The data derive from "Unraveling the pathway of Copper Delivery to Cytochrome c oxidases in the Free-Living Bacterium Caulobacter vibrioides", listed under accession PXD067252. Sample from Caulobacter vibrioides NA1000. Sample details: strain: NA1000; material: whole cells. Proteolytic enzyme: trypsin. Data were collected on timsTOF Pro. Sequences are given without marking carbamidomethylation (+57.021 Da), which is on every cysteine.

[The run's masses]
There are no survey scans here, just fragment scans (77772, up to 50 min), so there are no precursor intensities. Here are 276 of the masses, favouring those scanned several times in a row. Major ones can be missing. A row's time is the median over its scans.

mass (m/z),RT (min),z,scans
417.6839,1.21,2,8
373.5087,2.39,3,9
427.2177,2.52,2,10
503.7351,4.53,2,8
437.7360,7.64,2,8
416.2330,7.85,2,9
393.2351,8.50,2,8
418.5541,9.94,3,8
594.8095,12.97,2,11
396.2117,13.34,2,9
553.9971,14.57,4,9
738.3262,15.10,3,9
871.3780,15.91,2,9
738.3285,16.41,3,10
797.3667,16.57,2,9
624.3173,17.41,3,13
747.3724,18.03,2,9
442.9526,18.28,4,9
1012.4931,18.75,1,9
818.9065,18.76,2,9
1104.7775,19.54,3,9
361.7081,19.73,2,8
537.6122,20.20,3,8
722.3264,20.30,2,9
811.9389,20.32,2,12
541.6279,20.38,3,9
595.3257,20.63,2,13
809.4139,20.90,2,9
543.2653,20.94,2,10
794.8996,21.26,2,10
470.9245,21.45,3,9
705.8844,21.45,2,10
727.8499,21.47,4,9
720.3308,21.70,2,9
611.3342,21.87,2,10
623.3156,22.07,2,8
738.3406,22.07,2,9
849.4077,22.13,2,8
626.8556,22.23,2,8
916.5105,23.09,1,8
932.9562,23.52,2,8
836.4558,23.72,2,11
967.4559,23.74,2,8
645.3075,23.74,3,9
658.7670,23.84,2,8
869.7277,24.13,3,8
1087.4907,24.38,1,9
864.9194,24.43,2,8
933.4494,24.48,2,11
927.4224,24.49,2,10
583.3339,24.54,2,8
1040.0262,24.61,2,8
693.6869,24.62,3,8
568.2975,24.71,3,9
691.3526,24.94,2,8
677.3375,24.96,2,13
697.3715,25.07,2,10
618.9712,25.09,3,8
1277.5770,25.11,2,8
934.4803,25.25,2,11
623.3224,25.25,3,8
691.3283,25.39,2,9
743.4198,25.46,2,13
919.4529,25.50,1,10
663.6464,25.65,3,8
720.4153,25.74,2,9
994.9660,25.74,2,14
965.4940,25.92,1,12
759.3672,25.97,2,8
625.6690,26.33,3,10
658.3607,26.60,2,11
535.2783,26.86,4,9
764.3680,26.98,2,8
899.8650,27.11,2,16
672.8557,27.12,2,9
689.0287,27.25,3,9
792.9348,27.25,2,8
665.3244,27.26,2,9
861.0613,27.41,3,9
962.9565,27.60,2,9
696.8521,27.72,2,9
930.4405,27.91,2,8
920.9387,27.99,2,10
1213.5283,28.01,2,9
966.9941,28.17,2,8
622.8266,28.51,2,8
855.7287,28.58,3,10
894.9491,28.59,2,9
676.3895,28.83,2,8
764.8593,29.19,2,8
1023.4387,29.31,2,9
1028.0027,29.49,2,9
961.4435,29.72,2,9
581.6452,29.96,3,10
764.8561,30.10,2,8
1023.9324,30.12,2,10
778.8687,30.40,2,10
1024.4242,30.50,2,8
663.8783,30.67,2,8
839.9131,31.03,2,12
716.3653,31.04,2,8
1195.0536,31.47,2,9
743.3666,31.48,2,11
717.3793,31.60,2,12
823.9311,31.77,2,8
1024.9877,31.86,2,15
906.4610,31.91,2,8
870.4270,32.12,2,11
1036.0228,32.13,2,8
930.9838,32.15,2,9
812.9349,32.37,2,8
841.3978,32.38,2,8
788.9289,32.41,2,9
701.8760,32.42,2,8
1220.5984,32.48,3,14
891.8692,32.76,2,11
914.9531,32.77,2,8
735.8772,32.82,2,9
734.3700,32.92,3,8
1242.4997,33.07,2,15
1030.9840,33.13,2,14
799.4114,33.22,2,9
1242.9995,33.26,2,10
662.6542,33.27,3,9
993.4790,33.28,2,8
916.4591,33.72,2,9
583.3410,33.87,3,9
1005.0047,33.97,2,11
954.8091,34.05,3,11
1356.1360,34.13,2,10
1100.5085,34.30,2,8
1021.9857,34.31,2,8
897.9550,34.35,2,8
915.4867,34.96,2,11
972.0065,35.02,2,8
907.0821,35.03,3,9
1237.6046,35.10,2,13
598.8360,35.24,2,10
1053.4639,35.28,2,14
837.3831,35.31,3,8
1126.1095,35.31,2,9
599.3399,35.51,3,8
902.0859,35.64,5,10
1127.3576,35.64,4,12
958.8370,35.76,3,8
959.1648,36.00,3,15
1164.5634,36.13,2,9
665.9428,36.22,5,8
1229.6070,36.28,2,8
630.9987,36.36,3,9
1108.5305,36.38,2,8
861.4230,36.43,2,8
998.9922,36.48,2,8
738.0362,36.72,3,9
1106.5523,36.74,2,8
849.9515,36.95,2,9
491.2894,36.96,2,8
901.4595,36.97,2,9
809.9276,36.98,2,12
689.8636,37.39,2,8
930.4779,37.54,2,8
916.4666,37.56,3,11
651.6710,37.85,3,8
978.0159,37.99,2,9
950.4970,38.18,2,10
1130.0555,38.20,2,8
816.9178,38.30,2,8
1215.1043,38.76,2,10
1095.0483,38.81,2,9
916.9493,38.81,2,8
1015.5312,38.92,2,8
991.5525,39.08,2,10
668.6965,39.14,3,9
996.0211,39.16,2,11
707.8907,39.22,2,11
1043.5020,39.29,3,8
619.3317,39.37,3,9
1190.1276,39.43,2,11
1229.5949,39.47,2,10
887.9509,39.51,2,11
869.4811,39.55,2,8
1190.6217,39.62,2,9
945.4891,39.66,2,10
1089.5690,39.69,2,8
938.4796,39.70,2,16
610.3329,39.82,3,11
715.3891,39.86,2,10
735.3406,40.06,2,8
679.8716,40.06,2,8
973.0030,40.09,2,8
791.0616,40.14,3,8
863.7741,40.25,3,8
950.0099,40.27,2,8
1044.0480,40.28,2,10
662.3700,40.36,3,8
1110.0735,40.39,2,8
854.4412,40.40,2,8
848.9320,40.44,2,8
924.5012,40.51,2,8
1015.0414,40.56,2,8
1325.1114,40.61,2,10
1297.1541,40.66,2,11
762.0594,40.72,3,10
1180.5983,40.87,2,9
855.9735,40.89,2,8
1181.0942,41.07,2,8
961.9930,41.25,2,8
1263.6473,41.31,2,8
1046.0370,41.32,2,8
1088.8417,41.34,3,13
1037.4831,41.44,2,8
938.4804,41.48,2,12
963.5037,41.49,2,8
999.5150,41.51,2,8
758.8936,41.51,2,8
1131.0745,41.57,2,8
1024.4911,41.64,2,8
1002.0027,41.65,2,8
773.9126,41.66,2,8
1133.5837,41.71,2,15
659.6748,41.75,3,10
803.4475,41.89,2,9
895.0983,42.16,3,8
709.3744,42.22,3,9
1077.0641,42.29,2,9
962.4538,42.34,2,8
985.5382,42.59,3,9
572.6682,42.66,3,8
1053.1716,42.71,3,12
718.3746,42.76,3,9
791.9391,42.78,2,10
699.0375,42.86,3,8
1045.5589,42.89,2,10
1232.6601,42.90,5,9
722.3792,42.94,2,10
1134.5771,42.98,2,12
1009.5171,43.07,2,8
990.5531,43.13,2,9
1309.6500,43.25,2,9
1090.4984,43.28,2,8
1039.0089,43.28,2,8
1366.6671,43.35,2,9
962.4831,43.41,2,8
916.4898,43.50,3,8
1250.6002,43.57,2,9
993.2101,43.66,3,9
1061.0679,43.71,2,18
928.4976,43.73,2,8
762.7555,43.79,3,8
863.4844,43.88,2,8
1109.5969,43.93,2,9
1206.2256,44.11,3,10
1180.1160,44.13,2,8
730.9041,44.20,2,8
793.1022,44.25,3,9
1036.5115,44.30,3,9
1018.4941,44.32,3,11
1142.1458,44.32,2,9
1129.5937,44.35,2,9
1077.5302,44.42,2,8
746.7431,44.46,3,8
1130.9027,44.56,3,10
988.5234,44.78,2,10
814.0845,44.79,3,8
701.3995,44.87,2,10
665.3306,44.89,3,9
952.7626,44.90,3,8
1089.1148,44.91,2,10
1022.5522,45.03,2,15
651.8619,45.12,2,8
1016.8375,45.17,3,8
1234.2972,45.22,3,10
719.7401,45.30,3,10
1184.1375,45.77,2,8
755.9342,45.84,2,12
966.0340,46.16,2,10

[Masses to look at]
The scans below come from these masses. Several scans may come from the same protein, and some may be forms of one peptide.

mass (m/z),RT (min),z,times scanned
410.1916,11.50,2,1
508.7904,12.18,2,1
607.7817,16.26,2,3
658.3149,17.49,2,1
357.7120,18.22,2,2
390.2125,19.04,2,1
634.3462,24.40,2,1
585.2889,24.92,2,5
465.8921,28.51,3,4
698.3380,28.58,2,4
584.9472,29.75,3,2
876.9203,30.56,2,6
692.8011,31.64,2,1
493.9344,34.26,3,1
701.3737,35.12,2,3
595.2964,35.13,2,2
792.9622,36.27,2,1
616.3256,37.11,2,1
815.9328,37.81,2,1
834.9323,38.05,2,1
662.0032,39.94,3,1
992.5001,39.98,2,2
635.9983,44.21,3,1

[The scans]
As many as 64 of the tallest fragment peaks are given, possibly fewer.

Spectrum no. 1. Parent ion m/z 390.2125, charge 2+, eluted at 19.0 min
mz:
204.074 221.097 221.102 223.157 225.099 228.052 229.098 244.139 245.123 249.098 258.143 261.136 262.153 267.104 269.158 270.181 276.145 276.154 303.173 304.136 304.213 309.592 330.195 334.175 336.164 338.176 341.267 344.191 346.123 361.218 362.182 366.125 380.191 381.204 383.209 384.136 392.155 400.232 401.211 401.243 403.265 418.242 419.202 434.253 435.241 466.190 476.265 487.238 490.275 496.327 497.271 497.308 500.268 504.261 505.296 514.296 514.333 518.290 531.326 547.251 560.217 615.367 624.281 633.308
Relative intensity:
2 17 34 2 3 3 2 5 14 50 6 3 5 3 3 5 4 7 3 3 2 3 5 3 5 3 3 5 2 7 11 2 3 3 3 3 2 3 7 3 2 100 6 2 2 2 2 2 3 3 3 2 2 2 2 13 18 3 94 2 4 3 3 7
Ranked matches:
1) [Gln->pyro-Glu]-QHLGVSR (prob. 0.98)
From: FeaR-family transcriptional regulator (CCNA_00750, A0A0H3C670)
Ion assignments:
ion	m/z
a2	221.102
y2-H2O	244.139
y2-NH3	245.123
b2	249.098
y2	262.153
internal-LGV	270.181
y3-NH3	344.191
y3	361.218
b3	362.182
precursor-H2O(2+)	381.204
y4-H2O	400.232
y4-NH3	401.211
y4	418.242
b4	419.202
b5-H2O	500.268
y5-NH3	514.296
y5	531.326

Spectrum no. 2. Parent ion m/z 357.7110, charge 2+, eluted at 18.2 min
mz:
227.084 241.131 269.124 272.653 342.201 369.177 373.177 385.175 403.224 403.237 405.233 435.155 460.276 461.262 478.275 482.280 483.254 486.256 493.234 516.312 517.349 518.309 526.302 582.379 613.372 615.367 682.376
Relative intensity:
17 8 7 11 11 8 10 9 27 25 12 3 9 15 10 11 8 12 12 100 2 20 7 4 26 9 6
Ranked matches: none found

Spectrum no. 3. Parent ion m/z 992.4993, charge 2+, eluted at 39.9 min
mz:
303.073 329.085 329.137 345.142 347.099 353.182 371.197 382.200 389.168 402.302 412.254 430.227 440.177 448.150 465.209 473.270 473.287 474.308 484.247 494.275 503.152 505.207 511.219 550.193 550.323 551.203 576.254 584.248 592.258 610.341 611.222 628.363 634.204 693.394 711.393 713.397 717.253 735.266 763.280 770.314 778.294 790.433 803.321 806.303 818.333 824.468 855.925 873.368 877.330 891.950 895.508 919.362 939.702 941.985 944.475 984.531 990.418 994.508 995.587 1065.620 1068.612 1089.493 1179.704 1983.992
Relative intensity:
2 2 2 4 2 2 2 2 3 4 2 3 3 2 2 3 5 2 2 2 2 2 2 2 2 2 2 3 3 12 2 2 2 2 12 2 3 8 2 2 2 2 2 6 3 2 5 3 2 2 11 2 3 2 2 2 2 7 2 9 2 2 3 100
Ranked matches:
1) TTADCADALAVAITHANLR (prob. 0.99)
From: Crossover junction endodeoxyribonuclease RuvC (ruvC, Q9A3G6)
Ion assignments:
ion	m/z
internal-ADAL	371.197
b4	389.168
internal-TADC	448.150
y4	473.287
y5	610.341
y6	711.393
b7-H2O	717.253
b7	735.266
b8	806.303
y7	824.468
y16(2+)	855.925
y8	895.508
y18(2+)	941.985
b10	990.418
y10	1065.620
b11	1089.493
precursor	1983.992

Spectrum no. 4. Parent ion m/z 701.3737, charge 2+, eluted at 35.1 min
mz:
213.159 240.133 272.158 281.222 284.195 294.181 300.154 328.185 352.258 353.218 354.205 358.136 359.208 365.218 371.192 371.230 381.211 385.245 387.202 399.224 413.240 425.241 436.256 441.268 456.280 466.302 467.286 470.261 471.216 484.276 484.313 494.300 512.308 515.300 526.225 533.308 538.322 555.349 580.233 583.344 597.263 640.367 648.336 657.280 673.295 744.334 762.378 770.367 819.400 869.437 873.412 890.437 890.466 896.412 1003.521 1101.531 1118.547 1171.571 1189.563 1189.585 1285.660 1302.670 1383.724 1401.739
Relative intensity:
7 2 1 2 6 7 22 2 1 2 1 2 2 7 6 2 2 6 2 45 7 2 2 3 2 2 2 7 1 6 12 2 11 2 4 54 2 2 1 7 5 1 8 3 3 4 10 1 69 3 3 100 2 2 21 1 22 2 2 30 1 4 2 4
Ranked matches:
1) VLADIAGNDPAAFK (prob. 0.99)
From: Large ribosomal subunit protein bL20 (rplT, B8H308)
Ion assignments:
ion	m/z
b2	213.159
internal-PAA	240.133
b3	284.195
y2	294.181
internal-LAD	300.154
internal-AGND	358.136
y3	365.218
internal-ADIA	371.192
a4	371.230
b4-H2O	381.211
internal-PAAF	387.202
b4	399.224
internal-LADI	413.240
y4	436.256
a5	484.313
b5-H2O	494.300
b5	512.308
y5	533.308
a6	555.349
b6	583.344
b7	640.367
y6	648.336
y7	762.378
y8	819.400
b9	869.437
y9-NH3	873.412
y9	890.437
y10	1003.521
y11-NH3	1101.531
y11	1118.547
y12-H2O	1171.571
y12	1189.585
y13	1302.670
precursor	1401.739

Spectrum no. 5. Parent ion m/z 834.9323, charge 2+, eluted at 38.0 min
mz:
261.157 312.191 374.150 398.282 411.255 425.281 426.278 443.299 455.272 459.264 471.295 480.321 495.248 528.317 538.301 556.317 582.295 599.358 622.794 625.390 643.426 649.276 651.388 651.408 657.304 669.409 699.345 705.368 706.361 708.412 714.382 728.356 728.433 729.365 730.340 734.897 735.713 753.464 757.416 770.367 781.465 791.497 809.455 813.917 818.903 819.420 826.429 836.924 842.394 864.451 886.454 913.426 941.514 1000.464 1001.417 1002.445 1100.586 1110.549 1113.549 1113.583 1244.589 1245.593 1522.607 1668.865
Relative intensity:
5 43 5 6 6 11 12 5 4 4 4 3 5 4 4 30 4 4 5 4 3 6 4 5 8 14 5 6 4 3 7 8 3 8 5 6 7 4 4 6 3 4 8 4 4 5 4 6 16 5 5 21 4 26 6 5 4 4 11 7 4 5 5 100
Ranked matches:
1) TPIIMLSANAMDVHR (prob. 0.99)
From: Sensory/regulatory protein RpfC (CCNA_02752, A0A0H3CD08)
Ion assignments:
ion	m/z
b3	312.191
b4	425.281
internal-PIIM	455.272
b5-H2O	538.301
b5	556.317
y11(2+)	622.794
b6-H2O	651.388
y5	657.304
b6	669.409
y6	728.356
b8-H2O	809.455
precursor-NH3(2+)	826.429
y7	842.394
y8	913.426
b9	941.514
y9	1000.464
y10	1113.549
y11	1244.589
y11 isotope	1245.593
precursor	1668.865

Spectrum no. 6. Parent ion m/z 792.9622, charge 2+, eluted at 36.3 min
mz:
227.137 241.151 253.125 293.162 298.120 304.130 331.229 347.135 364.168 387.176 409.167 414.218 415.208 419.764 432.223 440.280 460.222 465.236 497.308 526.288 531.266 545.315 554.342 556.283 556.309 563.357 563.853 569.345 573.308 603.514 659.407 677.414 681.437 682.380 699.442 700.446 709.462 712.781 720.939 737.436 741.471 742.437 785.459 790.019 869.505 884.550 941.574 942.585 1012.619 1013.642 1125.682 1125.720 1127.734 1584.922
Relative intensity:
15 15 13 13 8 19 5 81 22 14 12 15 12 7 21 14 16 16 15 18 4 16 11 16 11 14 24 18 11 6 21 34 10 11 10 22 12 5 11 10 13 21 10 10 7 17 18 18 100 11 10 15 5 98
Ranked matches:
1) TMNLIAGGKPLASALK (prob. 0.99)
From: Sensory/regulatory protein RpfC (CCNA_02752, A0A0H3CD08)
Ion assignments:
ion	m/z
y3	331.229
b3	347.135
b4	460.222
a5	545.315
y12-H2O(2+)	554.342
b5-NH3	556.283
y12(2+)	563.357
b5	573.308
y7-H2O	681.437
y7	699.442
y15(2+)	742.437
y9	884.550
y10	941.574
y10 isotope	942.585
y11	1012.619
y12	1125.682
precursor	1584.922

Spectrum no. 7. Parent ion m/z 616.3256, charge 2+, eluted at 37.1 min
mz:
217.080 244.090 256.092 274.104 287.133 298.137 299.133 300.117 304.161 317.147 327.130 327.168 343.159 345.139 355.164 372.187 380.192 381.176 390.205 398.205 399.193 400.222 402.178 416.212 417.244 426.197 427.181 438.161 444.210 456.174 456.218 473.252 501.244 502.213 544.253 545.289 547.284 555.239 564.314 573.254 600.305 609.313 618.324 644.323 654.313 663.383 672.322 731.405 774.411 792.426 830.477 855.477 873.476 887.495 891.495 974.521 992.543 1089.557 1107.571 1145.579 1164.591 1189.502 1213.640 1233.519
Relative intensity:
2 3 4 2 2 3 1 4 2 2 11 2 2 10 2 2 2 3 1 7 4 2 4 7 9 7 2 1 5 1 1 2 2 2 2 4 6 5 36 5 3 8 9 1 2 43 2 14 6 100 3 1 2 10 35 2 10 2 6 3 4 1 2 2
Ranked matches:
1) TGWGVLAVEGSR (prob. 0.90)
From: Crossover junction endodeoxyribonuclease RuvC (ruvC, Q9A3G6)
Ion assignments:
ion	m/z
b4	402.178
a5	473.252
b5	501.244
y5	547.284
y6-H2O	600.305
y6	618.324
y7	731.405
y8	830.477
y9	887.495

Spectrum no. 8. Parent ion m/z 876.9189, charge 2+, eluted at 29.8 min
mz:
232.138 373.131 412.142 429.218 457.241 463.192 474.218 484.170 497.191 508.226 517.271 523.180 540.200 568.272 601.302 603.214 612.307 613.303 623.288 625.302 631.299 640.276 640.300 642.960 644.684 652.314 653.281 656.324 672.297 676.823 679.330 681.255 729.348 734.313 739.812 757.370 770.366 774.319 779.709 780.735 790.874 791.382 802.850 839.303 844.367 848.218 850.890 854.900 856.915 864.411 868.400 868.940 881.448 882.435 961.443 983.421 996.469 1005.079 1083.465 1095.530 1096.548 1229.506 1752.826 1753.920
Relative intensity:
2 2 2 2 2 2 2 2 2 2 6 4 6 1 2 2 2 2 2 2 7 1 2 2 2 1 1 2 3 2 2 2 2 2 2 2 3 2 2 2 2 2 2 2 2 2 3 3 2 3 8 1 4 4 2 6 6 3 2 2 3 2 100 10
Ranked matches:
1) ATLDEQVDHIDFHGR (prob. 0.99)
From: FeaR-family transcriptional regulator (CCNA_00750, A0A0H3C670)
Ion assignments:
ion	m/z
y2	232.138
y10(2+)	612.307
y5	631.299
b6-H2O	640.300
y11(2+)	676.823
b7	757.370
y13(2+)	790.874
y13(2+) isotope	791.382
y7-NH3	864.411
precursor-NH3(2+)	868.400
y7	881.448
y8	996.469
y9	1095.530
precursor	1752.826

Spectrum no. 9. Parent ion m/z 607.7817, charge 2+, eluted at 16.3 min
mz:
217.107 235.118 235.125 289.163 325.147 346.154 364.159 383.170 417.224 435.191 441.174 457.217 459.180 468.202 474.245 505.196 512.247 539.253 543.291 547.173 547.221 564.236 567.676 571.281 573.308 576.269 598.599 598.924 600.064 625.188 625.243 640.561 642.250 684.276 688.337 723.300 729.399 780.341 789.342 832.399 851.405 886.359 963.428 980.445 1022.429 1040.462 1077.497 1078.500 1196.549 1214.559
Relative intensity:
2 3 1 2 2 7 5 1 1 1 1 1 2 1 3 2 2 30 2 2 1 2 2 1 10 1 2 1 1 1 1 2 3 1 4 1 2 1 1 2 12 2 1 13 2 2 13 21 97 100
Ranked matches:
1) HPEYDVGAGGGR (prob. 0.99)
From: Glutamate racemase (murI, A0A0H3CCL4)
Ion assignments:
ion	m/z
b2-H2O	217.107
b2	235.118
y3	289.163
b3-H2O	346.154
b3	364.159
y5	417.224
b8(2+)	435.191
y6-NH3	457.217
y6	474.245
internal-PEYD	505.196
y11(2+)	539.253
y7	573.308
b5	642.250
y8	688.337
b6-H2O	723.300
b7-H2O	780.341
y9	851.405
y10-NH3	963.428
y10	980.445
b11-H2O	1022.429
b11	1040.462
y11	1077.497
precursor	1214.559

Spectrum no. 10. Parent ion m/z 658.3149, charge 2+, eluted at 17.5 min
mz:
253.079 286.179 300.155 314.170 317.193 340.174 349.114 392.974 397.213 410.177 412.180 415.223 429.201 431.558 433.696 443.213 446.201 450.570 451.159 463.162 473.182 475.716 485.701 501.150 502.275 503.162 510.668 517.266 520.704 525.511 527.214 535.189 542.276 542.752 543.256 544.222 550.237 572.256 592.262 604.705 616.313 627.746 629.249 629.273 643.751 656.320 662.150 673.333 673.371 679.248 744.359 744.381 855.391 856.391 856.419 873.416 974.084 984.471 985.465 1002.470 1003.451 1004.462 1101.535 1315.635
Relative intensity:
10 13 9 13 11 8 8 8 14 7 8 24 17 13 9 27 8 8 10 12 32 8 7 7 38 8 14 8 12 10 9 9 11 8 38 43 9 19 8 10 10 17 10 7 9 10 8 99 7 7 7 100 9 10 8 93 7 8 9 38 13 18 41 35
Ranked matches:
1) VDVEEAGNGQAAR (prob. 0.99)
From: Sensory/regulatory protein RpfC (CCNA_02752, A0A0H3CD08)
Ion assignments:
ion	m/z
a3	286.179
b3	314.170
y3	317.193
internal-VEEA	429.201
b4	443.213
y5	502.275
y11-NH3(2+)	542.752
b5	572.256
y6	616.313
y7-NH3	656.320
y7	673.333
y8	744.381
y9-H2O	855.391
y9-NH3	856.391
y9	873.416
y10	1002.470
y11	1101.535

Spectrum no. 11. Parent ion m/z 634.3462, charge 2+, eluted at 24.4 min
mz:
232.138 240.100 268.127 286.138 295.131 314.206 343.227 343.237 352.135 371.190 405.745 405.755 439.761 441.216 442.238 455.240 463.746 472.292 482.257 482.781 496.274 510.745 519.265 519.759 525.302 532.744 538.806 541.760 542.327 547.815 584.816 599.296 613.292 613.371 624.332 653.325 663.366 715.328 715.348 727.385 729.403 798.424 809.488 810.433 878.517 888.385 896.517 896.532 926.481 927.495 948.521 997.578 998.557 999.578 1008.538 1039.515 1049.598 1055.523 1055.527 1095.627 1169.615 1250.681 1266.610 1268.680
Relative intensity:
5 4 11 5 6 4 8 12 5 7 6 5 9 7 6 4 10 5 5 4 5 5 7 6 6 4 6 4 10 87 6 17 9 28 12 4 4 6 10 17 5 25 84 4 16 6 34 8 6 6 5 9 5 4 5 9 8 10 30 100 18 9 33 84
Ranked matches:
1) VLEQAKGFYGR (prob. 0.99)
From: Large ribosomal subunit protein bL20 (rplT, B8H308)
Ion assignments:
ion	m/z
y2	232.138
a3	314.206
y8-NH3(2+)	455.240
y8(2+)	463.746
y9-H2O(2+)	519.265
y9-NH3(2+)	519.759
y10(2+)	584.816
y5	599.296
y6	727.385
y7	798.424
y8	926.481
y9	1055.527

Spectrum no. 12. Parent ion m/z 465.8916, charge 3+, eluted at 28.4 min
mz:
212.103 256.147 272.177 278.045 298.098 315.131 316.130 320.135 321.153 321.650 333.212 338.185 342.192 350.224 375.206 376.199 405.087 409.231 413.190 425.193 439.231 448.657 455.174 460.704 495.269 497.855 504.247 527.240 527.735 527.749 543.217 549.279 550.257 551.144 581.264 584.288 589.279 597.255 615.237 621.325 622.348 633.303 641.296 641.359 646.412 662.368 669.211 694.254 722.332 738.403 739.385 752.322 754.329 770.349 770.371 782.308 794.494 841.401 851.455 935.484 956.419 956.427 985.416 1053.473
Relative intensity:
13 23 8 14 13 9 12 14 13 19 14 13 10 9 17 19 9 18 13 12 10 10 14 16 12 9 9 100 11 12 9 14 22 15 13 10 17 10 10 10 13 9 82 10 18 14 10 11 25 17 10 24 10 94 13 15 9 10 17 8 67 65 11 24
Ranked matches:
1) ATGLPWEHEAER (prob. 0.90)
From: Glutamate racemase (murI, A0A0H3CCL4)
Ion assignments:
ion	m/z
b3-H2O	212.103
y5(2+)	321.153
y8(2+)	527.240
y5	641.296
y7	956.419
y8	1053.473

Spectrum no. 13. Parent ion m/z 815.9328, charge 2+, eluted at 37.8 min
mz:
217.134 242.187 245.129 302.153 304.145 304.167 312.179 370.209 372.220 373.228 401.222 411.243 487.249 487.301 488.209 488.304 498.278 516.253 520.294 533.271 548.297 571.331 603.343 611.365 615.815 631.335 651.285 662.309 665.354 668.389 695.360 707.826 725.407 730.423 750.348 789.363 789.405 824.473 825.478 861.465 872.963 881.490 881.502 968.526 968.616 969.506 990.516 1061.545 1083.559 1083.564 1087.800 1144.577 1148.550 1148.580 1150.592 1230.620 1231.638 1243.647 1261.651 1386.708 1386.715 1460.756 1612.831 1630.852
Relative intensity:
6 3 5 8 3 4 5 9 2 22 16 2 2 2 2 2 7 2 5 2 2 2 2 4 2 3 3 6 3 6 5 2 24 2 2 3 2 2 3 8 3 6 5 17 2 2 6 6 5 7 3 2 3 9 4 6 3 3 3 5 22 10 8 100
Ranked matches:
1) MIGVFDSGVGGLSVHR (prob. 0.90)
From: Glutamate racemase (murI, A0A0H3CCL4)
Ion assignments:
ion	m/z
a2	217.134
b2	245.129
b3	302.153
internal-GVF	304.167
y2	312.179
a4	373.228
b4	401.222
y3	411.243
y4	498.278
a5	520.294
y11-H2O(2+)	533.271
b5	548.297
y5	611.365
y12(2+)	615.815
y13(2+)	665.354
y6	668.389
y7	725.407
b7	750.348
b8-H2O	789.363
y8	824.473
y9	881.490
y10	968.526
y11	1083.559
y12	1230.620
y14	1386.715

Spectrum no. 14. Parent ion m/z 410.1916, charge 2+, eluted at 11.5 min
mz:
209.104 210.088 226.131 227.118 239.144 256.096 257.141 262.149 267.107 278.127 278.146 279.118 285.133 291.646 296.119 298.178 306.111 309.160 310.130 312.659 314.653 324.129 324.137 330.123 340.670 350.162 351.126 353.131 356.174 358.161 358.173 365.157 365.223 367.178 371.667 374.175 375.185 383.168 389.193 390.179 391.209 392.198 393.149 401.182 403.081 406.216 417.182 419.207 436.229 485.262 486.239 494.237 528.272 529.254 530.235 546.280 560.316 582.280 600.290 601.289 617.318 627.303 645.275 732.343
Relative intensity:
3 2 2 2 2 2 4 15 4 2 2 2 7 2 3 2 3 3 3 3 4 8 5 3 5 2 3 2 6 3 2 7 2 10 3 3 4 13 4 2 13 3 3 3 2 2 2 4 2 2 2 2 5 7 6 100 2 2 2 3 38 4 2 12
Ranked matches:
1) SDAHFSR (prob. 0.98)
From: FeaR-family transcriptional regulator (CCNA_00750, A0A0H3C670)
Ion assignments:
ion	m/z
internal-AH	209.104
b3-H2O	256.096
internal-HF-CO	257.141
y2	262.149
internal-HF	285.133
y5(2+)	309.160
internal-DAH	324.129
internal-AHF	356.174
y6-NH3(2+)	358.161
y3-H2O	391.209
y3-NH3	392.198
b4-H2O	393.149
precursor-H2O(2+)	401.182
y4-H2O	528.272
y4-NH3	529.254
y4	546.280
y5-NH3	600.290
y5	617.318
b6	645.275
y6	732.343

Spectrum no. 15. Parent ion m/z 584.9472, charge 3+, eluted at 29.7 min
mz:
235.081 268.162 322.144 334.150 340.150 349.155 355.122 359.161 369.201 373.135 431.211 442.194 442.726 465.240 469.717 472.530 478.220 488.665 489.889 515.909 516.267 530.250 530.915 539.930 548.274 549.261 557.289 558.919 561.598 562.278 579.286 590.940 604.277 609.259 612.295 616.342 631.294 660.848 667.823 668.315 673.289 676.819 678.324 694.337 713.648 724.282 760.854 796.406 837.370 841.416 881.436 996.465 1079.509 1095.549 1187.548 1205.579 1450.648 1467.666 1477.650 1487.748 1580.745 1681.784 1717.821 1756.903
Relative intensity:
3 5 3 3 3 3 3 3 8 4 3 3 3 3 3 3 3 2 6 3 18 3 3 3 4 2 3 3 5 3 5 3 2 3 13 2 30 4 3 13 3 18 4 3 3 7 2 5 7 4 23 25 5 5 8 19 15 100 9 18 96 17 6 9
Same neutral mass as scan 8, at another charge and at about the same time. The peaks in common include scan 8's y5, y7, y8, y9, y10(2+) and y11(2+).
Ranked matches:
1) ATLDEQVDHIDFHGR (prob. 0.99)
From: FeaR-family transcriptional regulator (CCNA_00750, A0A0H3C670)
Ion assignments:
ion	m/z
b3-H2O	268.162
internal-DEQ-H2O	355.122
y3	369.201
internal-DEQ	373.135
y12(3+)	489.889
y4	516.267
b5	530.250
y9(2+)	548.274
y10(2+)	612.295
y5	631.294
y11-H2O(2+)	667.823
y11-NH3(2+)	668.315
y11(2+)	676.819
y14(2+)	841.416
y7	881.436
y8	996.465
y9	1095.549
y10-H2O	1205.579
y12-NH3	1450.648
y12	1467.666
y13	1580.745
y14	1681.784

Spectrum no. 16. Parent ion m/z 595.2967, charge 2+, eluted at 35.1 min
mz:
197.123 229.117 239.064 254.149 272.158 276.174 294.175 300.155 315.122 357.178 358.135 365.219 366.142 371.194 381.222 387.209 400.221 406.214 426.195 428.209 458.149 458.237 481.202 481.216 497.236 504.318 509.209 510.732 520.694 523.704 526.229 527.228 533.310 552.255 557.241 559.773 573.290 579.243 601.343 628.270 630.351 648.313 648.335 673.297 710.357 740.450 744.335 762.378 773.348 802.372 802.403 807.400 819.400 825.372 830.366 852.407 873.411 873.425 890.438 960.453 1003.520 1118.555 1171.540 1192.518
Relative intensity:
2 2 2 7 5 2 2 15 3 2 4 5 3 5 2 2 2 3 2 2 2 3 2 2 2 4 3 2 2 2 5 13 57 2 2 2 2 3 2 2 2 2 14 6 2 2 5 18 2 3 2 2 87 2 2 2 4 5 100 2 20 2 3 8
Compared with scan 4, this peptide measures about 212.15 Da lighter. Recurring here: scan 4's y3, y5, y6, y7, y8, y9, y10 and y11. Moved by the same mass: scan 4's b5 to 300.155 (b3 here), b6 to 371.194 (b4 here), b7 to 428.209 (b5 here).
Ranked matches:
1) ADIAGNDPAAFK (prob. 0.99)
From: Large ribosomal subunit protein bL20 (rplT, B8H308)
Ion assignments:
ion	m/z
internal-DI	229.117
a3	272.158
b3	300.155
internal-DIAG	357.178
internal-AGND	358.135
y3	365.219
b4	371.194
a5	400.221
b5	428.209
y5	533.310
y11(2+)	559.773
y6	648.335
y7	762.378
y8-NH3	802.372
y8	819.400
b9	825.372
y9-NH3	873.411
y9	890.438
y10	1003.520
y11	1118.555

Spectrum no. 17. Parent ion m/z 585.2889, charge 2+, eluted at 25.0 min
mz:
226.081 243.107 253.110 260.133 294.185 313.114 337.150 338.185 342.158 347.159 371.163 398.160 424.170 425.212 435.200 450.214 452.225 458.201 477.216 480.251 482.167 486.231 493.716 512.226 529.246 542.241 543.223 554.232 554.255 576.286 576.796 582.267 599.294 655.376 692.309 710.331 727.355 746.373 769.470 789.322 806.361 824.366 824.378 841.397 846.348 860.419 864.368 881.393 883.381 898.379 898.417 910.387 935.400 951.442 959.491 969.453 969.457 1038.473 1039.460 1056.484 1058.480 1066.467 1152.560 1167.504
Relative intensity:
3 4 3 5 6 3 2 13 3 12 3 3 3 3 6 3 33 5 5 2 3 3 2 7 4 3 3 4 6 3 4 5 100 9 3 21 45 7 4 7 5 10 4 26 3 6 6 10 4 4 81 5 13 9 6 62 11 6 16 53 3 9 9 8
Ranked matches:
1) LSAGNQFNYR (prob. 0.99)
From: Cell elongation specific D,D-transpeptidase (CCNA_01615, A0A0H3C8J0)
Ion assignments:
ion	m/z
internal-NQ	243.107
y2	338.185
b5-H2O	425.212
y3-NH3	435.200
y3	452.225
b6-NH3	554.255
precursor-H2O(2+)	576.286
y4-NH3	582.267
y4	599.294
y5-NH3	710.331
y5	727.355
y6-NH3	824.366
y6	841.397
y7-NH3	881.393
y7	898.417
y8	969.453
y9-H2O	1038.473
y9-NH3	1039.460
y9	1056.484

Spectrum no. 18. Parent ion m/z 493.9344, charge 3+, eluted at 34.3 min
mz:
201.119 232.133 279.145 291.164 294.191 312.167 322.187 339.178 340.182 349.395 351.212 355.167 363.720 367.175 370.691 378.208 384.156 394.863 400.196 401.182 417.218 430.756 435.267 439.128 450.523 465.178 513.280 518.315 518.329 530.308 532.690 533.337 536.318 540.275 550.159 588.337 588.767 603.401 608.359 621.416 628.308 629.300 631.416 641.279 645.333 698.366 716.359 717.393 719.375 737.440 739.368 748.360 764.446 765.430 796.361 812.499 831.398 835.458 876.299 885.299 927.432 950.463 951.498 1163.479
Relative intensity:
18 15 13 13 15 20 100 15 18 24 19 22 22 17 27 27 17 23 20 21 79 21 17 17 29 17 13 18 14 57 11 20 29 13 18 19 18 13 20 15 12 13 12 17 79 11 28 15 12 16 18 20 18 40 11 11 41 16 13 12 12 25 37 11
Ranked matches:
1) AIHLTLDADIQNR (prob. 0.99)
From: Cell elongation specific D,D-transpeptidase (CCNA_01615, A0A0H3C8J0)
Ion assignments:
ion	m/z
a3	294.191
b3	322.187
y3-NH3	400.196
y3	417.218
b4	435.267
y4-NH3	513.280
b5-H2O	518.315
y4	530.308
b5	536.318
y5-NH3	628.308
y5	645.333
y6-H2O	698.366
y6	716.359
y7	831.398
b8	835.458

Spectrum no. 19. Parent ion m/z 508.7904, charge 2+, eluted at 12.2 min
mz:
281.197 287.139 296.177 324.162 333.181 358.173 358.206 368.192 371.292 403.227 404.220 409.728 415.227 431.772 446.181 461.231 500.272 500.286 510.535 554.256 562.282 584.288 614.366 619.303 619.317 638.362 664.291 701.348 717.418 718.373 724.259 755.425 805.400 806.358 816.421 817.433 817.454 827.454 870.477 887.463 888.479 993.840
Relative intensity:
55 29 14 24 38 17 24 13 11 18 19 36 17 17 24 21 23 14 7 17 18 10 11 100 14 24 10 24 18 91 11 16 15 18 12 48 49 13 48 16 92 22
Ranked matches:
1) KAVVGTGAADK (prob. 0.99)
From: Crossover junction endodeoxyribonuclease RuvC (ruvC, Q9A3G6)
Ion assignments:
ion	m/z
b3-H2O	281.197
y3	333.181
y4	404.220
y5	461.231
precursor-NH3(2+)	500.272
y6	562.282
y7	619.303
y8-NH3	701.348
y8	718.373
y9	817.433
b10	870.477
y10	888.479

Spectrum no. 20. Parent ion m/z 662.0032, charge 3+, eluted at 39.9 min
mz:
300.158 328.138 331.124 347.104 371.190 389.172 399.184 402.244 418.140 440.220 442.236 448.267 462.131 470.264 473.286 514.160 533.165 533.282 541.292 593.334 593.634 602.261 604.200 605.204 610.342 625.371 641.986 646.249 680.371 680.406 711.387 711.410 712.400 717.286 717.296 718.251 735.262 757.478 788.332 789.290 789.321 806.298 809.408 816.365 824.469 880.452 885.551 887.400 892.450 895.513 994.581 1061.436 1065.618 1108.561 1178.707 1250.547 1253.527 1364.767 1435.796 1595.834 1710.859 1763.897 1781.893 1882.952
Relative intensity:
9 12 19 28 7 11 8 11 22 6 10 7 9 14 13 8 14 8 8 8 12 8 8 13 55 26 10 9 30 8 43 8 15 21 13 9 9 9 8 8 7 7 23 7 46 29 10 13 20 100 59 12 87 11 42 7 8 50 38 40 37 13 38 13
The same neutral mass as scan 3, in a different charge state and at about the same time. Shared peaks include scan 3's b7, b8, y4, y5, y6, y7, y8 and y10.
Ranked matches:
1) TTADCADALAVAITHANLR (prob. 0.99)
From: Crossover junction endodeoxyribonuclease RuvC (ruvC, Q9A3G6)
Ion assignments:
ion	m/z
internal-DAL	300.158
internal-ADC	347.104
internal-ADAL	371.190
b4	389.172
y3	402.244
internal-ADCA	418.140
y8(2+)	448.267
internal-DCAD	462.131
y4	473.286
y5	610.342
y12(2+)	625.371
y6	711.387
b7	735.262
b8	806.298
y7	824.469
y8	895.513
y9	994.581
y10	1065.618
y11	1178.707
y13	1364.767
y14	1435.796
y15	1595.834
y16	1710.859
y17-H2O	1763.897
y17	1781.893
y18	1882.952

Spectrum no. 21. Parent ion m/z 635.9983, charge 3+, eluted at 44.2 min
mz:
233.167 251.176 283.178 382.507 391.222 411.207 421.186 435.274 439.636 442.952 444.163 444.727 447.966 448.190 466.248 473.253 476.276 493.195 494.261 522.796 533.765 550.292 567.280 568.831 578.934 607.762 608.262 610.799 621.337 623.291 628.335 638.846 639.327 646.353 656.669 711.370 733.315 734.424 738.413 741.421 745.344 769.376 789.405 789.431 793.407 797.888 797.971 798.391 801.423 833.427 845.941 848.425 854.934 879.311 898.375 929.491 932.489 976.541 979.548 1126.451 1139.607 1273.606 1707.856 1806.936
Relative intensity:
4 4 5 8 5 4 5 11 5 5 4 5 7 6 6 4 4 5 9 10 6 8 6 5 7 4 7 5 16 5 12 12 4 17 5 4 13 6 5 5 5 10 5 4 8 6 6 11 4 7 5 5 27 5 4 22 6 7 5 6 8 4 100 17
Ranked matches:
1) VVLGCTHYEIIADIFR (prob. 0.99)
From: Glutamate racemase (murI, A0A0H3CCL4)
Ion assignments:
ion	m/z
y3	435.274
y4	550.292
y5	621.337
y10(2+)	638.846
y6	734.424
y12(2+)	769.376
y13(2+)	797.888
y13(2+) isotope	798.391
y8	976.541
y9	1139.607
y14	1707.856
y15	1806.936

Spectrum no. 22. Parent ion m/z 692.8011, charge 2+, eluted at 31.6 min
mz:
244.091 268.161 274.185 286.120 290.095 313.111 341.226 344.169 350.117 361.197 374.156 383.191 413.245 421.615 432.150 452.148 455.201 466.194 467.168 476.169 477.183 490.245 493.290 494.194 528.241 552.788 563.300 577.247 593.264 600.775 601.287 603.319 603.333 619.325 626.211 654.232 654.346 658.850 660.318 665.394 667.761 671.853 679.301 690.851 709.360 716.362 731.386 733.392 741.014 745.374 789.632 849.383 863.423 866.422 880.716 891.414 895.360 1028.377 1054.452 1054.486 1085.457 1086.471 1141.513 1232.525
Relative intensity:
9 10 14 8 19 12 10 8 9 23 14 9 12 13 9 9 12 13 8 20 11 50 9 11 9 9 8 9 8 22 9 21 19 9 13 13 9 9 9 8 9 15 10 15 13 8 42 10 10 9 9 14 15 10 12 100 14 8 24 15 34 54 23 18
Ranked matches:
1) ADGSYCQLEWR (prob. 0.99)
From: Sensory/regulatory protein RpfC (CCNA_02752, A0A0H3CD08)
Ion assignments:
ion	m/z
b3	244.091
b4-H2O	313.111
y2-NH3	344.169
y2	361.197
a5	466.194
b5-H2O	476.169
y3	490.245
b5	494.194
y4	603.319
y5	731.386
y6	891.414
b8	895.360
y7	1054.486
y8	1141.513

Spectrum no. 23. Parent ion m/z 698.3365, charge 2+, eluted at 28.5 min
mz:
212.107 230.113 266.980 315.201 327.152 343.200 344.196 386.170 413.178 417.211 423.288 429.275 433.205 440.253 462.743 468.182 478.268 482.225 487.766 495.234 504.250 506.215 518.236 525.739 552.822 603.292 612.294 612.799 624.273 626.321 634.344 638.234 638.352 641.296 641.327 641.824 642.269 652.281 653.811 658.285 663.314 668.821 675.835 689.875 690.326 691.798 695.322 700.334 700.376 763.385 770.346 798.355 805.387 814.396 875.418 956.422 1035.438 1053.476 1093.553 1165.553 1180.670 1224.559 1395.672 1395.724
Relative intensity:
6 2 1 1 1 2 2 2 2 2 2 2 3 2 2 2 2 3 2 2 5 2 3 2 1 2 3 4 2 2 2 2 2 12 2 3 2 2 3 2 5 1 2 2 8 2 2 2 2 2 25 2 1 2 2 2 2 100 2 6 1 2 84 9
Same neutral mass as scan 12, in a different charge state and at about the same time. Shared peaks include that scan's y5, y7 and y8.
Ranked matches:
1) ATGLPWEHEAER (prob. 0.99)
From: Glutamate racemase (murI, A0A0H3CCL4)
Ion assignments:
ion	m/z
b3-H2O	212.107
b3	230.113
a4	315.201
b4	343.200
b5	440.253
y4	504.250
y8-H2O(2+)	518.236
y10-H2O(2+)	603.292
y10(2+)	612.294
y10(2+) isotope	612.799
y5-NH3	624.273
b6	626.321
y5	641.296
y11-H2O(2+)	653.811
y6	770.346
y7	956.422
y8	1053.476
precursor	1395.672

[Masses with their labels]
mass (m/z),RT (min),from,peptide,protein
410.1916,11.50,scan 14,SDAHFSR,FeaR-family transcriptional regulator (A0A0H3C670)
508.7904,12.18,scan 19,KAVVGTGAADK,ruvC
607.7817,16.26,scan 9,HPEYDVGAGGGR,murI
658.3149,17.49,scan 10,VDVEEAGNGQAAR,Sensory/regulatory protein RpfC (A0A0H3CD08)
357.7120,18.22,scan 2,no label,-
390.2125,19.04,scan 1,[Gln->pyro-Glu]-QHLGVSR,FeaR-family transcriptional regulator (A0A0H3C670)
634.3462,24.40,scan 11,VLEQAKGFYGR,rplT
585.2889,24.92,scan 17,LSAGNQFNYR,"Cell elongation specific D,D-transpeptidase (A0A0H3C8J0)"
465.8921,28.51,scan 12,ATGLPWEHEAER,murI
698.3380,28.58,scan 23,ATGLPWEHEAER,murI
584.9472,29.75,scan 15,ATLDEQVDHIDFHGR,FeaR-family transcriptional regulator (A0A0H3C670)
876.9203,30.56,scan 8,ATLDEQVDHIDFHGR,FeaR-family transcriptional regulator (A0A0H3C670)
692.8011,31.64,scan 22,ADGSYCQLEWR,Sensory/regulatory protein RpfC (A0A0H3CD08)
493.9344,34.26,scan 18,AIHLTLDADIQNR,"Cell elongation specific D,D-transpeptidase (A0A0H3C8J0)"
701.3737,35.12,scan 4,VLADIAGNDPAAFK,rplT
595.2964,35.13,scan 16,ADIAGNDPAAFK,rplT
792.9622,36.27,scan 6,TMNLIAGGKPLASALK,Sensory/regulatory protein RpfC (A0A0H3CD08)
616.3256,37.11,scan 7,TGWGVLAVEGSR,ruvC
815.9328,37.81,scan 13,MIGVFDSGVGGLSVHR,murI
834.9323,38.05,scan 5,TPIIMLSANAMDVHR,Sensory/regulatory protein RpfC (A0A0H3CD08)
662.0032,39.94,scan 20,TTADCADALAVAITHANLR,ruvC
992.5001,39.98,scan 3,TTADCADALAVAITHANLR,ruvC
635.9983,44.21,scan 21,VVLGCTHYEIIADIFR,murI

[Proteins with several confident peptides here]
- Scans 1, 8, 14 and 15: 3 peptides of FeaR-family transcriptional regulator (CCNA_00750, A0A0H3C670). These scans cover residues 136-150, 238-244 and 294-300 of its 342 residues.
- Scans 3, 7, 19 and 20: 3 peptides of Crossover junction endodeoxyribonuclease RuvC (ruvC, Q9A3G6). These scans cover residues 21-32, 117-127 and 144-162 of its 169 residues.
- Scans 4, 11 and 16: 3 peptides of Large ribosomal subunit protein bL20 (rplT, B8H308). These scans cover residues 17-27 and 94-107 of its 118 residues.
- Scans 5, 6, 10 and 22: 4 peptides of Sensory/regulatory protein RpfC (CCNA_02752, A0A0H3CD08). These scans cover residues 13-28, 272-282, 461-473 and 645-659 of its 690 residues.
- Scans 9, 12, 13, 21 and 23: 4 peptides of Glutamate racemase (murI, A0A0H3CCL4). These scans cover residues 1-16, 109-120, 201-216 and 243-254 of its 282 residues.
- Scans 17 and 18: 2 peptides of Cell elongation specific D,D-transpeptidase (CCNA_01615, A0A0H3C8J0). These scans cover residues 54-63 and 255-267 of its 672 residues.